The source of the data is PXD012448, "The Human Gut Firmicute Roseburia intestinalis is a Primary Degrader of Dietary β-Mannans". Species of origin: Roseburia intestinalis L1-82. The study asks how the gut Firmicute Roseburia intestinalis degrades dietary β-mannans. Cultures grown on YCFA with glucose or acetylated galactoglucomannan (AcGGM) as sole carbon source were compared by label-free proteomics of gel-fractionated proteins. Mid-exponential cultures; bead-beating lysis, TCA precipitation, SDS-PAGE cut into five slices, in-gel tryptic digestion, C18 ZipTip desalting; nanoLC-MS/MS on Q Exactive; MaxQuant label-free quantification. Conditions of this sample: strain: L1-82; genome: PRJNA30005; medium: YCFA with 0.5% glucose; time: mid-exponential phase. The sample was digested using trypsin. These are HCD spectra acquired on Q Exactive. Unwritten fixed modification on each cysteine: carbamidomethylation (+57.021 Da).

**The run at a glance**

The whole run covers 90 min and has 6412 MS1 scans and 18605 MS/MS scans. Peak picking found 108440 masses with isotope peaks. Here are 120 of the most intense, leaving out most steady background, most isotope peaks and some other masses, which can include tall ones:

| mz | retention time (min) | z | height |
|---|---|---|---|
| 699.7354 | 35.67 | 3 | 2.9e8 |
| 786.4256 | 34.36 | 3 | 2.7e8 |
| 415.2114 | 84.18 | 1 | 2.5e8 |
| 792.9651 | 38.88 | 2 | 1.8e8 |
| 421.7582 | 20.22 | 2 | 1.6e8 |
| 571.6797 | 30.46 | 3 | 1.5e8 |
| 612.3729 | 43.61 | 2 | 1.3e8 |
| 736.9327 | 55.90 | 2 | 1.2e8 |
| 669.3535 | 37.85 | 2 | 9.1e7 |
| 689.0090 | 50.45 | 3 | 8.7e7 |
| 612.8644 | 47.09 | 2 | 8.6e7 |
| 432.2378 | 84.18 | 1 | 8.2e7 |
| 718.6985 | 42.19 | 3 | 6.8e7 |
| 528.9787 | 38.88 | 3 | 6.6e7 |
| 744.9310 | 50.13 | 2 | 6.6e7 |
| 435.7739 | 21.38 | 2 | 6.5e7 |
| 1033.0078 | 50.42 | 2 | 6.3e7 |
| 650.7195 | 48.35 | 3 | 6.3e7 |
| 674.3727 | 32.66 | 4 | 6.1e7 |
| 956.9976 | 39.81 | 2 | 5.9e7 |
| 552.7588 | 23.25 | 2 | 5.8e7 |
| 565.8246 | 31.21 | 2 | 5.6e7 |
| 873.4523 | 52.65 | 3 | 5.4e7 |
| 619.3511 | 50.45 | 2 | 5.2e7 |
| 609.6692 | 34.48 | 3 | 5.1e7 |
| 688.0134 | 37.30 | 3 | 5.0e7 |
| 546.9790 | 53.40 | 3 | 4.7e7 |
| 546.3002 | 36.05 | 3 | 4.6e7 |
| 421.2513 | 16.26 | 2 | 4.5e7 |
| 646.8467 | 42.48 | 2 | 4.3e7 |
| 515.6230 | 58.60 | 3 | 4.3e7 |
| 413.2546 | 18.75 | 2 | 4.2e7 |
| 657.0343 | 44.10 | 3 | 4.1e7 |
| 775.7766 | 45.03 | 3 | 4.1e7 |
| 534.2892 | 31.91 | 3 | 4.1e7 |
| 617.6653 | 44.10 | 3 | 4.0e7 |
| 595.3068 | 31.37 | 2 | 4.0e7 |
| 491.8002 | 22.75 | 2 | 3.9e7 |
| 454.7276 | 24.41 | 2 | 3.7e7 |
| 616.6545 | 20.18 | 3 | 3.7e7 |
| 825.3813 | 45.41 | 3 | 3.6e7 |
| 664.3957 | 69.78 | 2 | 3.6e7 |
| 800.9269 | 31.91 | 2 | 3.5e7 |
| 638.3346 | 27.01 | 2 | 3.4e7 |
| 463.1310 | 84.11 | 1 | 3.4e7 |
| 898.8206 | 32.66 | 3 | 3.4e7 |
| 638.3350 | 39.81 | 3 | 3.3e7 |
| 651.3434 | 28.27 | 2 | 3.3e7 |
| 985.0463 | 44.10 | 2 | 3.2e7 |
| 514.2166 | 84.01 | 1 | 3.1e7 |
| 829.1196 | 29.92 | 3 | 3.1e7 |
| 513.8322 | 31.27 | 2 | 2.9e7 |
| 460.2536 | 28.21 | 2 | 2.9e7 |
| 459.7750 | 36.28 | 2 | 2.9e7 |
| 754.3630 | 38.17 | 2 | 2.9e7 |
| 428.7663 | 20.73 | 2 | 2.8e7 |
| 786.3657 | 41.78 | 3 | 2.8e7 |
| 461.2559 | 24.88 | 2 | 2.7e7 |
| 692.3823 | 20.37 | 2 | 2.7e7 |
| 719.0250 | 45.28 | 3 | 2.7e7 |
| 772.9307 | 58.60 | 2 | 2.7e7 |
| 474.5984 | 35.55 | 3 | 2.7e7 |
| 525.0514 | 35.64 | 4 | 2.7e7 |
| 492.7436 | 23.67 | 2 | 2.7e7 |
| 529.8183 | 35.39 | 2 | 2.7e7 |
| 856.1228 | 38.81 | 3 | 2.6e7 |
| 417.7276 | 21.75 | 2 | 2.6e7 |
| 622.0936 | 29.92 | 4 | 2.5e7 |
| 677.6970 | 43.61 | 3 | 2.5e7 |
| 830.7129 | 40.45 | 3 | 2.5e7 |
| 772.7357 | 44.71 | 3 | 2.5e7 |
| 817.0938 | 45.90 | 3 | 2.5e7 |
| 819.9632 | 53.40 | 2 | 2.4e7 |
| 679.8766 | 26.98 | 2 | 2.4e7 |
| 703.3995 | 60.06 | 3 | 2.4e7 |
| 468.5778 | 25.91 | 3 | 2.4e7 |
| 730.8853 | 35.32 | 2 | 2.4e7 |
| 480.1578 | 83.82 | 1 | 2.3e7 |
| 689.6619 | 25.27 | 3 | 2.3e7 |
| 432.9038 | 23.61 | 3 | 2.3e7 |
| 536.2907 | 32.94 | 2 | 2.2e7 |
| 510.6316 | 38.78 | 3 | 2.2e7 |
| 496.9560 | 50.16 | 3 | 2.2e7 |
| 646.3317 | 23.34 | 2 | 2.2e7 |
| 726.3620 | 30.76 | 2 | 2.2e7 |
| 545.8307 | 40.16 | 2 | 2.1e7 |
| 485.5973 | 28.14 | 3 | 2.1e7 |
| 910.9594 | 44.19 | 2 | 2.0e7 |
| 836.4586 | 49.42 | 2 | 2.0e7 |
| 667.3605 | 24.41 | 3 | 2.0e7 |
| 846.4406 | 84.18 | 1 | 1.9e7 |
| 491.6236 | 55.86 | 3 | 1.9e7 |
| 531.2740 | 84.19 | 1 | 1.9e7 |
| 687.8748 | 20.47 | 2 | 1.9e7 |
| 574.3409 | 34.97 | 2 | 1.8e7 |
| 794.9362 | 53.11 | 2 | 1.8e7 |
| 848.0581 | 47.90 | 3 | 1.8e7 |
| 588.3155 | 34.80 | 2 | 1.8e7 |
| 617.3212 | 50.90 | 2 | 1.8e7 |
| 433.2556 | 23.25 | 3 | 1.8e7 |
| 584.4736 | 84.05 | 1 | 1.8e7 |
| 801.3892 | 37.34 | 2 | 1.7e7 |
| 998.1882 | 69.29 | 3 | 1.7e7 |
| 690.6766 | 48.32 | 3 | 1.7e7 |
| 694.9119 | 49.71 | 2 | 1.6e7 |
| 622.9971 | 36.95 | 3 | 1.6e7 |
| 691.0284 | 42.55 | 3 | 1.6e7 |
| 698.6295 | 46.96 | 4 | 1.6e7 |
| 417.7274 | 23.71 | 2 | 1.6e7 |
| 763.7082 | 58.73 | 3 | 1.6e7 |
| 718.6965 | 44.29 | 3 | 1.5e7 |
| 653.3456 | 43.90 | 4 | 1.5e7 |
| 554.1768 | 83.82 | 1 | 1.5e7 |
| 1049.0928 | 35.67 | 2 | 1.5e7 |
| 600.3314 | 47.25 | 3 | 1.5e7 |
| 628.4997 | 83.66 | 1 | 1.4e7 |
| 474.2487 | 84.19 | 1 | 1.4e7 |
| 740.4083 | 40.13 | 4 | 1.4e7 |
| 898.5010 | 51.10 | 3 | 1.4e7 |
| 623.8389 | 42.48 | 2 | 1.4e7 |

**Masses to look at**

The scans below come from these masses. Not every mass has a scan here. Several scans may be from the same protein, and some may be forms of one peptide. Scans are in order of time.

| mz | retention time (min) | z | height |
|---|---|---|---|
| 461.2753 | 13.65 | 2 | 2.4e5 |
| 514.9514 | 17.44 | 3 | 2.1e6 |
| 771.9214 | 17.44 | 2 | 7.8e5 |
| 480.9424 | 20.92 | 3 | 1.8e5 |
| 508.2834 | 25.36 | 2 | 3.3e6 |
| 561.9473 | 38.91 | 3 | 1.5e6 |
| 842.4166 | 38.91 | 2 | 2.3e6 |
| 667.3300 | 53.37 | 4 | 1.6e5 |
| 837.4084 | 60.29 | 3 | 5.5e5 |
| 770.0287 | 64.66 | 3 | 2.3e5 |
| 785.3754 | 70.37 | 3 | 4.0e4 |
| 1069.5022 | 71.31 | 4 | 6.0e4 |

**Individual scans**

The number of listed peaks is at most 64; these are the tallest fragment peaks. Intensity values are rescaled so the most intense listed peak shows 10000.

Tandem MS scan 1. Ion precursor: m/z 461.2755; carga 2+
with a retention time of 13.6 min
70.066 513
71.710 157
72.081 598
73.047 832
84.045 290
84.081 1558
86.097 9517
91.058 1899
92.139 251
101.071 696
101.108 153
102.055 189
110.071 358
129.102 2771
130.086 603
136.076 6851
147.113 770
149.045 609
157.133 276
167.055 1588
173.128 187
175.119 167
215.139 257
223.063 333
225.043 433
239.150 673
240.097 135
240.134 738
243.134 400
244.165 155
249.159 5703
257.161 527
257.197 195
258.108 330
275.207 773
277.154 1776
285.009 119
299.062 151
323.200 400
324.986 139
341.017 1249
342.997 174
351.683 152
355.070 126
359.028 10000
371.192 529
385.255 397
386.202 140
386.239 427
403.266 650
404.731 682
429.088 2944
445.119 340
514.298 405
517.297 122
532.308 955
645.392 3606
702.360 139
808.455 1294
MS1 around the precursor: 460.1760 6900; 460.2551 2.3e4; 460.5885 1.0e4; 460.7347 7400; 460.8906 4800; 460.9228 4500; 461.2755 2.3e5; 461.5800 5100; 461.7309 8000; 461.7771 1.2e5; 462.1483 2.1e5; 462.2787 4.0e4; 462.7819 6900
Peptide call: LYLEQKK, 0.99
Matched peaks: Imm-E-H2O = 84.045, Imm-K-NH3 = 84.081, Imm-L/I = 86.097, Imm-Q = 101.071, Imm-K = 101.108, Imm-E = 102.055, y1-H2O = 129.102, y1-NH3 = 130.086, Imm-Y = 136.076, y1 = 147.113, int LE-CO = 215.139, int EQ-H2O = 240.097, int LE = 243.134, a2 = 249.159, int QK = 257.161, y2-H2O = 257.197, int EQ = 258.108, y2 = 275.207, b2 = 277.154, y5++ = 323.200, int LEQ = 371.192, y3-H2O = 385.255, int EQK = 386.202, y3-NH3 = 386.239, y3 = 403.266, y6++ = 404.731, y4-H2O = 514.298, y4 = 532.308, y5 = 645.392, y6 = 808.455

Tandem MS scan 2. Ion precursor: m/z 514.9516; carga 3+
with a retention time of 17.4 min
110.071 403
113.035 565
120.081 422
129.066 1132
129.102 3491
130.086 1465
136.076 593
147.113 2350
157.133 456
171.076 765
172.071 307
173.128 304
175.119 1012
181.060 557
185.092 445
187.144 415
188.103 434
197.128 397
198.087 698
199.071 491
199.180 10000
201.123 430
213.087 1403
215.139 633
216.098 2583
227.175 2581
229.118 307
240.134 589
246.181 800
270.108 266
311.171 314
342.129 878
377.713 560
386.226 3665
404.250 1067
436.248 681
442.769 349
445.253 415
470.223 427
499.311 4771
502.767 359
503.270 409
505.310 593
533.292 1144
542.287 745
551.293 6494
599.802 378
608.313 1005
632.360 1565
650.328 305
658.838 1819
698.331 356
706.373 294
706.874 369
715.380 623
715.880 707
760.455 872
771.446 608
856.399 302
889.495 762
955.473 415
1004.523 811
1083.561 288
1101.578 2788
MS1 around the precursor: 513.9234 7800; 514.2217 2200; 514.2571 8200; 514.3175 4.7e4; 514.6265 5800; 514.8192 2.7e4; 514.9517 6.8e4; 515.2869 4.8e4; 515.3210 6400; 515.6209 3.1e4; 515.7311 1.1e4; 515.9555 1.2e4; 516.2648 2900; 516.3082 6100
Peptide call: LLTNPDEKVEGTVK, 0.99
Matched peaks: y1-H2O = 129.102, y1-NH3 = 130.086, y1 = 147.113, int TV-CO = 173.128, int PD-CO = 185.092, int LT-CO = 187.144, int TN-CO = 188.103, int LT-H2O = 197.128, int TN-H2O = 198.087, a2 = 199.180, int TV = 201.123, int PD = 213.087, int LT = 215.139, int TN = 216.098, b2 = 227.175, int VE = 229.118, y2 = 246.181, int PDE = 342.129, y4 = 404.250, y8-H2O++ = 436.248, y8++ = 445.253, int PDEK = 470.223, y9++ = 502.767, y9++ M+1 = 503.270, y5 = 533.292, y10-H2O++ = 542.287, y10++ = 551.293, y11-NH3++ = 599.802, y11++ = 608.313, y6 = 632.360, y12-NH3++ = 650.328, y12++ = 658.838, int PDEKVE = 698.331, y13-H2O++ = 706.373, y13-H2O++ M+1 = 706.874, y13++ = 715.380, y13++ M+1 = 715.880, y7 = 760.455, y8 = 889.495, y9 = 1004.523, y10-H2O = 1083.561, y10 = 1101.578

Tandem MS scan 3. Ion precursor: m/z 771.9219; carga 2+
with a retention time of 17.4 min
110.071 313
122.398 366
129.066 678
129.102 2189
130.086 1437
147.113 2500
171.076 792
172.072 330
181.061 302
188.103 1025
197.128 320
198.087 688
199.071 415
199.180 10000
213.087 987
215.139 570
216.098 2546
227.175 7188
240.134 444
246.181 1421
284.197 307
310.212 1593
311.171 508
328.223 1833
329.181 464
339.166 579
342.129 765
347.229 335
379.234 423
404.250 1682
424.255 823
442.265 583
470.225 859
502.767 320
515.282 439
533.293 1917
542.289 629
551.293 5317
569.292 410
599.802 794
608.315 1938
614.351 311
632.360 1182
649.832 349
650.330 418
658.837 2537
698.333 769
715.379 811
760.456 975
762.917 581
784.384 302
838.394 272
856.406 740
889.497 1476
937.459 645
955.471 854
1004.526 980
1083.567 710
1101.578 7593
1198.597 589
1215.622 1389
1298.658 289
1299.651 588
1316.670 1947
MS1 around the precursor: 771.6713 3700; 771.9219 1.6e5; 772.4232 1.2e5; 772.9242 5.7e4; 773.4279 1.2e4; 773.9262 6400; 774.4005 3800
The same neutral mass as scan 2, at another charge and at about the same time. The peaks in common include that scan's y8, y9, y9++, y10, y10++, y11++, y12++ and y13++.
Peptide call: LLTNPDEKVEGTVK, 0.99
Matched peaks: y1-H2O = 129.102, y1-NH3 = 130.086, y1 = 147.113, int TN-CO = 188.103, int LT-H2O = 197.128, int TN-H2O = 198.087, a2 = 199.180, int PD = 213.087, int LT = 215.139, int TN = 216.098, b2 = 227.175, y2 = 246.181, b3-H2O = 310.212, int LTN-H2O = 311.171, b3 = 328.223, int LTN = 329.181, int PDE = 342.129, y3 = 347.229, y4 = 404.250, b4-H2O = 424.255, b4 = 442.265, int PDEK = 470.225, y9++ = 502.767, y5-H2O = 515.282, y5 = 533.293, y10-H2O++ = 542.289, y10++ = 551.293, int PDEKV = 569.292, y11-NH3++ = 599.802, y11++ = 608.315, y6-H2O = 614.351, y6 = 632.360, y12-H2O++ = 649.832, y12-NH3++ = 650.330, y12++ = 658.837, int PDEKVE = 698.333, y13++ = 715.379, y7 = 760.456, p-H2O++ = 762.917, y8 = 889.497, y9 = 1004.526, y10-H2O = 1083.567, y10 = 1101.578, y11-NH3 = 1198.597, y11 = 1215.622, y12-H2O = 1298.658, y12-NH3 = 1299.651, y12 = 1316.670

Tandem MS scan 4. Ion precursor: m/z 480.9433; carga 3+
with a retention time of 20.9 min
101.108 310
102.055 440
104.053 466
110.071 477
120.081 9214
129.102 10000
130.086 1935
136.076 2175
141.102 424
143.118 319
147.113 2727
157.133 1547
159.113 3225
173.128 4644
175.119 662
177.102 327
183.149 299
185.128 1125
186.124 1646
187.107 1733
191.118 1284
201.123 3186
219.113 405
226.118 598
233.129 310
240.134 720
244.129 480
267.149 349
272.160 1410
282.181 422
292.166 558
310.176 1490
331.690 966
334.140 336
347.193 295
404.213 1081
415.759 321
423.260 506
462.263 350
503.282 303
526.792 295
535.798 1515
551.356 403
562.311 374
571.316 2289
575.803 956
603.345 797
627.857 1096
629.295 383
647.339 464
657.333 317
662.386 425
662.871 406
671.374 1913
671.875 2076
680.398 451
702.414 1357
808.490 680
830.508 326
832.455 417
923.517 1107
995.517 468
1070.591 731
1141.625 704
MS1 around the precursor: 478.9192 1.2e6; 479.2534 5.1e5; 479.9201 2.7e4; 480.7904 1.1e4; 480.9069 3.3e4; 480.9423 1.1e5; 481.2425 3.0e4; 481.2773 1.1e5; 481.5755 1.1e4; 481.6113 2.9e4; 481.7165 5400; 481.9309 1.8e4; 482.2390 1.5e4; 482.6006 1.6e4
Peptide call: VSLAFDKEKLYK, 0.99
Matched peaks: Imm-K = 101.108, Imm-E = 102.055, Imm-F = 120.081, y1-H2O = 129.102, y1-NH3 = 130.086, Imm-Y = 136.076, y1 = 147.113, int LA-CO = 157.133, a2 = 159.113, int SL-CO = 173.128, int LA = 185.128, b2 = 187.107, int AF-CO = 191.118, int SL = 201.123, int AF = 219.113, int DK = 244.129, int SLA = 272.160, b3-H2O = 282.181, y2-H2O = 292.166, y2 = 310.176, int AFD = 334.140, y3 = 423.260, y7++ = 462.263, y8-H2O++ = 526.792, y8++ = 535.798, y4 = 551.356, y9-H2O++ = 562.311, y9++ = 571.316, y10++ = 627.857, y5-H2O = 662.386, y11++ = 671.374, y11++ M+1 = 671.875, y5 = 680.398, y6 = 808.490, y7 = 923.517, y8 = 1070.591, y9 = 1141.625

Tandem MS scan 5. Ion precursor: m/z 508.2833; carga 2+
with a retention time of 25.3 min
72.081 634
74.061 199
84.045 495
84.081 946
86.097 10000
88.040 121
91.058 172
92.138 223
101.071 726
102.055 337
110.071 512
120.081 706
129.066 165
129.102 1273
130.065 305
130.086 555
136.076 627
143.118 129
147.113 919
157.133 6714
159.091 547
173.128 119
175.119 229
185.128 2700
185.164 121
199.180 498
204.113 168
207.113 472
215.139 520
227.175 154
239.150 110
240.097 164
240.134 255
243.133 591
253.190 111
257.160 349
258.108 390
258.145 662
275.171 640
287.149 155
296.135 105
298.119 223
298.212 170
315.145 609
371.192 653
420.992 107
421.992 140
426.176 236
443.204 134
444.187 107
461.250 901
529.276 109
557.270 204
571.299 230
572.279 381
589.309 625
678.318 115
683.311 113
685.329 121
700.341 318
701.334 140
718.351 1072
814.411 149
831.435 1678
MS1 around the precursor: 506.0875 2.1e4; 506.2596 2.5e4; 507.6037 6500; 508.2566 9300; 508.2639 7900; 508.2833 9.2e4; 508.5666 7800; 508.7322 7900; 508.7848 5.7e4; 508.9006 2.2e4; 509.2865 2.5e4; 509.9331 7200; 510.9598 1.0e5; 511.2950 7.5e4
Peptide call: ALLEQWQK, 0.99
Matched peaks: Imm-E-H2O = 84.045, Imm-K-NH3 = 84.081, Imm-L/I = 86.097, Imm-Q = 101.071, Imm-E = 102.055, y1-H2O = 129.102, y1-NH3 = 130.086, y1 = 147.113, a2 = 157.133, Imm-W = 159.091, b2 = 185.128, int LL-CO = 199.180, int LE-CO = 215.139, int LL = 227.175, int EQ-H2O = 240.097, int LE = 243.133, y2-H2O = 257.160, int EQ = 258.108, y2-NH3 = 258.145, y2 = 275.171, int QW-CO = 287.149, b3 = 298.212, int QW = 315.145, int LEQ = 371.192, int EQW-H2O = 426.176, int QWQ = 443.204, int EQW = 444.187, y3 = 461.250, int LEQW = 557.270, y4-H2O = 571.299, y4-NH3 = 572.279, y4 = 589.309, y5-H2O = 700.341, y5 = 718.351, y6-NH3 = 814.411, y6 = 831.435

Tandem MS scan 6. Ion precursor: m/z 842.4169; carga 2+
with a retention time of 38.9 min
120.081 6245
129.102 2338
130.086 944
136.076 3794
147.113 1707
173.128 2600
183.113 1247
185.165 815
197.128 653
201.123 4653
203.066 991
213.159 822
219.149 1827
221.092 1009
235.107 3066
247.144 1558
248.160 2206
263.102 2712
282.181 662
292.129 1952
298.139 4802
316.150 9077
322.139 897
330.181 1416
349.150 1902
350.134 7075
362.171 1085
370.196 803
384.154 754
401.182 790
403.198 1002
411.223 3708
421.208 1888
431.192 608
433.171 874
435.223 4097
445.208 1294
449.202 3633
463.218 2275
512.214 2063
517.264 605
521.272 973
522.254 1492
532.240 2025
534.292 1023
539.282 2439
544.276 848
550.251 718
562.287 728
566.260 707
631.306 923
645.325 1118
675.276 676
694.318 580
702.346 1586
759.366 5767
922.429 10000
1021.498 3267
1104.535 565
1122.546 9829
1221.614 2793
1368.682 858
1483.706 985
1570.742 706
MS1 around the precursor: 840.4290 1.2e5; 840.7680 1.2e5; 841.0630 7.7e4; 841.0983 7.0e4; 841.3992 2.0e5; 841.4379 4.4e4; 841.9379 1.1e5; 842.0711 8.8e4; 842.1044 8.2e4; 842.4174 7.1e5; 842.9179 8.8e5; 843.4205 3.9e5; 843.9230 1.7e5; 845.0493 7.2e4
Peptide call: ISDFVTVYGYQYTK, 0.99
Matched peaks: Imm-F = 120.081, y1-H2O = 129.102, y1-NH3 = 130.086, Imm-Y = 136.076, y1 = 147.113, a2 = 173.128, b2-H2O = 183.113, b2 = 201.123, int SD = 203.066, int FV-CO = 219.149, int YG = 221.092, int DF-CO = 235.107, int FV = 247.144, y2 = 248.160, int DF = 263.102, int YQ = 292.129, b3-H2O = 298.139, b3 = 316.150, int GYQ = 349.150, int SDF = 350.134, int DFV = 362.171, int YGY = 384.154, y3 = 411.223, int TVYG = 421.208, a4 = 435.223, b4-H2O = 445.208, int SDFV = 449.202, b4 = 463.218, int YGYQ = 512.214, y4-H2O = 521.272, y4-NH3 = 522.254, a5 = 534.292, y4 = 539.282, b5-H2O = 544.276, b5 = 562.287, b6-H2O = 645.325, y5 = 702.346, y6 = 759.366, y7 = 922.429, y8 = 1021.498, y9-H2O = 1104.535, y9 = 1122.546, y10 = 1221.614, y11 = 1368.682, y12 = 1483.706, y13 = 1570.742

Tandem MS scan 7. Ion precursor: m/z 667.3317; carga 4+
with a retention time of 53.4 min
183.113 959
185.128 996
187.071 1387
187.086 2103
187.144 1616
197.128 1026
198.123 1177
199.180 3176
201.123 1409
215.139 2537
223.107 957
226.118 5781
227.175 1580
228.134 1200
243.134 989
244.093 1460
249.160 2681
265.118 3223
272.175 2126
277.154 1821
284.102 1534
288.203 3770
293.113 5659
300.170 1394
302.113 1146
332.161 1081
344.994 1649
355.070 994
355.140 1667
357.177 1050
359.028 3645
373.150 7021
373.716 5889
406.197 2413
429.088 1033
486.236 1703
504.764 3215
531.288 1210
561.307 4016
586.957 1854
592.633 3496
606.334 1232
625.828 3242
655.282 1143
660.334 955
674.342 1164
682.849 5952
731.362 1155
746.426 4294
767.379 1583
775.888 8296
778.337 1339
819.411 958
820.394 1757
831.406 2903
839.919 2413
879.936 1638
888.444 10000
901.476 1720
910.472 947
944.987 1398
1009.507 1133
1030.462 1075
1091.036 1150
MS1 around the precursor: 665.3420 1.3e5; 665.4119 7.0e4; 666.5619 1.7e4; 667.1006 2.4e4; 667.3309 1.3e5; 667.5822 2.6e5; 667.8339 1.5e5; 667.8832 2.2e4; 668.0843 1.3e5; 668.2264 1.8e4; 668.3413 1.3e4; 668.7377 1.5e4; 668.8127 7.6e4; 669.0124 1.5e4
Peptide call: ADWLYELPQWNEIFDGETKRR, 0.99
Matched peaks: b2 = 187.071, int PQ-CO = 198.123, int EL-CO = 215.139, int PQ = 226.118, int EL = 243.134, int NE = 244.093, int LY-CO = 249.160, int YE-CO = 265.118, y4-NH3++ = 272.175, int LY = 277.154, int YE = 293.113, int WL = 300.170, int DW = 302.113, b3-H2O = 355.140, int NEI = 357.177, b3 = 373.150, y6++ = 373.716, int LYE = 406.197, b4 = 486.236, y8++ = 504.764, y9++ = 561.307, y14+++ = 592.633, y10++ = 625.828, int PQWNE = 655.282, y11-NH3++ = 674.342, y11++ = 682.849, y6 = 746.426, y12-NH3++ = 767.379, y12++ = 775.888, b6 = 778.337, b20+++ = 831.406, y13++ = 839.919, y14-NH3++ = 879.936, y14++ = 888.444, y15++ = 944.987, y16++ = 1009.507, y17++ = 1091.036

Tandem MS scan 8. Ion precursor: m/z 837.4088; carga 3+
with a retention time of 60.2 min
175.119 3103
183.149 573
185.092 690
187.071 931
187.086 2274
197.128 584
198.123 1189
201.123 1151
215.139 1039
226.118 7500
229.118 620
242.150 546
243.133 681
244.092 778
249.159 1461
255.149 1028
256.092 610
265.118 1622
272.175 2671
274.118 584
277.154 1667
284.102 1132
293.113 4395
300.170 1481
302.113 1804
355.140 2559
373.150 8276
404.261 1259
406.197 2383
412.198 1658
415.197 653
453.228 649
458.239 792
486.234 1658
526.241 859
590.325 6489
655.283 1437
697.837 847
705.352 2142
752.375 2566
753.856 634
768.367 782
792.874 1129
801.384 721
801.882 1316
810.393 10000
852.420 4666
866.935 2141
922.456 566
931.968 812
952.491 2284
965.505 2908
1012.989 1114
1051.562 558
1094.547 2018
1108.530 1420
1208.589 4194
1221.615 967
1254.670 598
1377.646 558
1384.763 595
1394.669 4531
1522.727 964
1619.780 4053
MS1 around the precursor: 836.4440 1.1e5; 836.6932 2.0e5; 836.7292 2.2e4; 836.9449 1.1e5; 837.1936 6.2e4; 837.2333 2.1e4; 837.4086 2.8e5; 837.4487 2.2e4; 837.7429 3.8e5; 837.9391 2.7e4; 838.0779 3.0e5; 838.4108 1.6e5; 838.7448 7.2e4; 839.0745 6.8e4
Against scan 7, the neutral mass is about 156.09 Da lighter. Recurring here: scan 7's b2, b3 and b4. Shifted by that mass, divided by the ion's charge: scan 7's y6 to 590.325 (y5 here), y12++ to 697.837 (y11++ here), y14++ to 810.393 (y13++ here), y15++ to 866.935 (y14++ here), y17++ to 1012.989 (y16++ here).
Peptide call: ADWLYELPQWNEIFDGETKR, 0.99
Matched peaks: y1 = 175.119, b2 = 187.071, int PQ-CO = 198.123, int EL-CO = 215.139, int PQ = 226.118, int EL = 243.133, int NE = 244.092, int LY-CO = 249.159, int YE-CO = 265.118, int WL-CO = 272.175, int DW-CO = 274.118, int LY = 277.154, int YE = 293.113, int WL = 300.170, int DW = 302.113, b3-H2O = 355.140, b3 = 373.150, y3 = 404.261, int LYE = 406.197, int PQW = 412.198, int DWL = 415.197, a4 = 458.239, b4 = 486.234, int PQWN = 526.241, y5 = 590.325, int PQWNE = 655.283, y11++ = 697.837, y6 = 705.352, int PQWNEI = 768.367, y13-H2O++ = 801.384, y13-NH3++ = 801.882, y13++ = 810.393, y7 = 852.420, y14++ = 866.935, y15-H2O++ = 922.456, y8 = 965.505, y16++ = 1012.989, y9 = 1094.547, y10 = 1208.589, y11-NH3 = 1377.646, y11 = 1394.669, y12 = 1522.727, y13 = 1619.780

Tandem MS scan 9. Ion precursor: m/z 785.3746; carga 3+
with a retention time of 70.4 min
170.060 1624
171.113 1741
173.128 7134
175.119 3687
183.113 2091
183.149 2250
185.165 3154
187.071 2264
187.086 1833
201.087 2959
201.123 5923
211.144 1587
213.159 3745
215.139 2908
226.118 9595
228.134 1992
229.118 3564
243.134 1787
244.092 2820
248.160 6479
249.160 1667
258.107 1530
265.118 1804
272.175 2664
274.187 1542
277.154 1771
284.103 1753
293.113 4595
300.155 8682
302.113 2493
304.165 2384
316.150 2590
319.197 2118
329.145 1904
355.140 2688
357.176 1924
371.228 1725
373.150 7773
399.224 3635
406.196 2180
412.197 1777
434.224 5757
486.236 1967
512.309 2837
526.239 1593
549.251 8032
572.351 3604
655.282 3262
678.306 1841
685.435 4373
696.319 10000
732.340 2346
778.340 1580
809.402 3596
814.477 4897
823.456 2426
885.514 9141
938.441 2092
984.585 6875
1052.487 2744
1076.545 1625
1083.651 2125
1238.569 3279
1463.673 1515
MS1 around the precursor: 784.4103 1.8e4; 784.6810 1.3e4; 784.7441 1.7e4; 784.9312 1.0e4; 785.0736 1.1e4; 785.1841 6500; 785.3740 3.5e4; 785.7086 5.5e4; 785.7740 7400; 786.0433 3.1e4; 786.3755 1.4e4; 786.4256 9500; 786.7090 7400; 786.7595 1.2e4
Relative to scan 8, the neutral mass is about 156.10 Da lighter. Recurring here: that scan's b2, b3 and b4. Shifted by that mass: that scan's y3 to 248.160 (y2 here), y5 to 434.224 (y4 here), y6 to 549.251 (y5 here), y7 to 696.319 (y6 here), y8 to 809.402 (y7 here).
Peptide call: ADWLYELPQWNEIFDGETK, 0.99
Matched peaks: b2 = 187.071, y2 = 248.160, b3-H2O = 355.140, int NEI = 357.176, b3 = 373.150, int LYE = 406.196, int PQW = 412.197, y4 = 434.224, b4 = 486.236, int PQWN = 526.239, y5 = 549.251, int PQWNE = 655.282, y6-H2O = 678.306, y6 = 696.319, y12++ = 732.340, b6 = 778.340, y7 = 809.402, y8 = 938.441, y9 = 1052.487, y10 = 1238.569, y12 = 1463.673

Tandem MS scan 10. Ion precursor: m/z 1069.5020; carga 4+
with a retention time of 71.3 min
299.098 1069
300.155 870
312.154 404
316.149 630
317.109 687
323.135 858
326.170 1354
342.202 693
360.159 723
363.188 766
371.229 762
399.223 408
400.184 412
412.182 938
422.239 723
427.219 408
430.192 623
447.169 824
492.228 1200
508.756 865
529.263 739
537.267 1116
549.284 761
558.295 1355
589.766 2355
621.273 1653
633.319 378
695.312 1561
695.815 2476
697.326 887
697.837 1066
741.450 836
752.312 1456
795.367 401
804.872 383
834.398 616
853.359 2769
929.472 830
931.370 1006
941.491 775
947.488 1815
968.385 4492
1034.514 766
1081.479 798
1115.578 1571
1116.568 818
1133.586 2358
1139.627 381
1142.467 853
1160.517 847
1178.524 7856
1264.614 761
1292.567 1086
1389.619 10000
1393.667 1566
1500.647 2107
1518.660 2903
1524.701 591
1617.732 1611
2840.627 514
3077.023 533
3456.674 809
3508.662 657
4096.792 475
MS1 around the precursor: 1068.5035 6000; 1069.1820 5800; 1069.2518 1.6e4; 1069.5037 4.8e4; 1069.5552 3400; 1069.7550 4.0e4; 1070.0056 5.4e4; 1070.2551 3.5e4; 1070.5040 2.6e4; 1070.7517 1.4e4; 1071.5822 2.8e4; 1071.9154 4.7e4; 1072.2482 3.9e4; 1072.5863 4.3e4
Peptide call: ELADKYNLSVMEMTGFLDGINDSLVEPNPIDTMEEDTK at M+1, 0.90; else ELADKYNLSVMEMTGFLDGIN[+0.9840]DSLVEPNPIDTMEEDTK, 0.10
The 1 Da shift has two readings: isotope or deamidation.
Matched peaks (best match): int NDS-H2O = 299.098, int LAD = 300.155, int DSL = 316.149, int NDS = 317.109, int VEP = 326.170, int LVE = 342.202, int VME = 360.159, y3 = 363.188, int LDGI = 399.223, int DGIN = 400.184, int PNPI = 422.239, int PIDT = 427.219, int INDS = 430.192, y4 = 492.228, b9-H2O++ = 508.756, int PNPID = 537.267, b10-H2O++ = 558.295, y10++ = 589.766, y5 = 621.273, y12++ = 695.312, y12++ M+1 = 695.815, y6 = 752.312, b14-NH3++ = 804.872, b7 = 834.398, y7 = 853.359, b8-H2O = 929.472, b8 = 947.488, y8 = 968.385, b9 = 1034.514, y9 = 1081.479, b10-H2O = 1115.578, b10 = 1133.586, y10-H2O = 1160.517, y10 = 1178.524, b11 = 1264.614, y11 = 1292.567, y12 = 1389.619, b12 = 1393.667, y13-H2O = 1500.647, y13 = 1518.660, b13 = 1524.701, y14 = 1617.732

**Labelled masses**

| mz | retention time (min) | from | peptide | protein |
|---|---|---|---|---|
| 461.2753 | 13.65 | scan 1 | LYLEQKK | SEC-C domain-containing protein (C7G7Y5) |
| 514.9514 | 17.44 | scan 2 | LLTNPDEKVEGTVK | SEC-C domain-containing protein (C7G7Y5) |
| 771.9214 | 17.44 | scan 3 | LLTNPDEKVEGTVK | SEC-C domain-containing protein (C7G7Y5) |
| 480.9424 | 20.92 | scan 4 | VSLAFDKEKLYK | SEC-C domain-containing protein (C7G7Y5) |
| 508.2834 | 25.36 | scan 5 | ALLEQWQK | SEC-C domain-containing protein (C7G7Y5) |
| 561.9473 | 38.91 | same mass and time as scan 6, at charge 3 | ISDFVTVYGYQYTK | Uncharacterized protein (C7GH51) |
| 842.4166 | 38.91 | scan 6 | ISDFVTVYGYQYTK | Uncharacterized protein (C7GH51) |
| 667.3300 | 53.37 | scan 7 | ADWLYELPQWNEIFDGETKRR | SEC-C domain-containing protein (C7G7Y5) |
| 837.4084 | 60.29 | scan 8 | ADWLYELPQWNEIFDGETKR | SEC-C domain-containing protein (C7G7Y5) |
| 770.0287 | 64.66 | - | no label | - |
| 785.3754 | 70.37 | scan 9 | ADWLYELPQWNEIFDGETK | SEC-C domain-containing protein (C7G7Y5) |
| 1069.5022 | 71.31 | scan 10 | ELADKYNLSVMEMTGFLDGINDSLVEPNPIDTMEEDTK at M+1 | SEC-C domain-containing protein (C7G7Y5) |

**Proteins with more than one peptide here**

- Scans 1, 2, 3, 4, 5, 7, 8, 9 and 10: 8 peptides of SEC-C domain-containing protein (RIL182_01641, C7G7Y5). These scans cover residues 2-9, 39-102 and 109-136 of its 167 residues.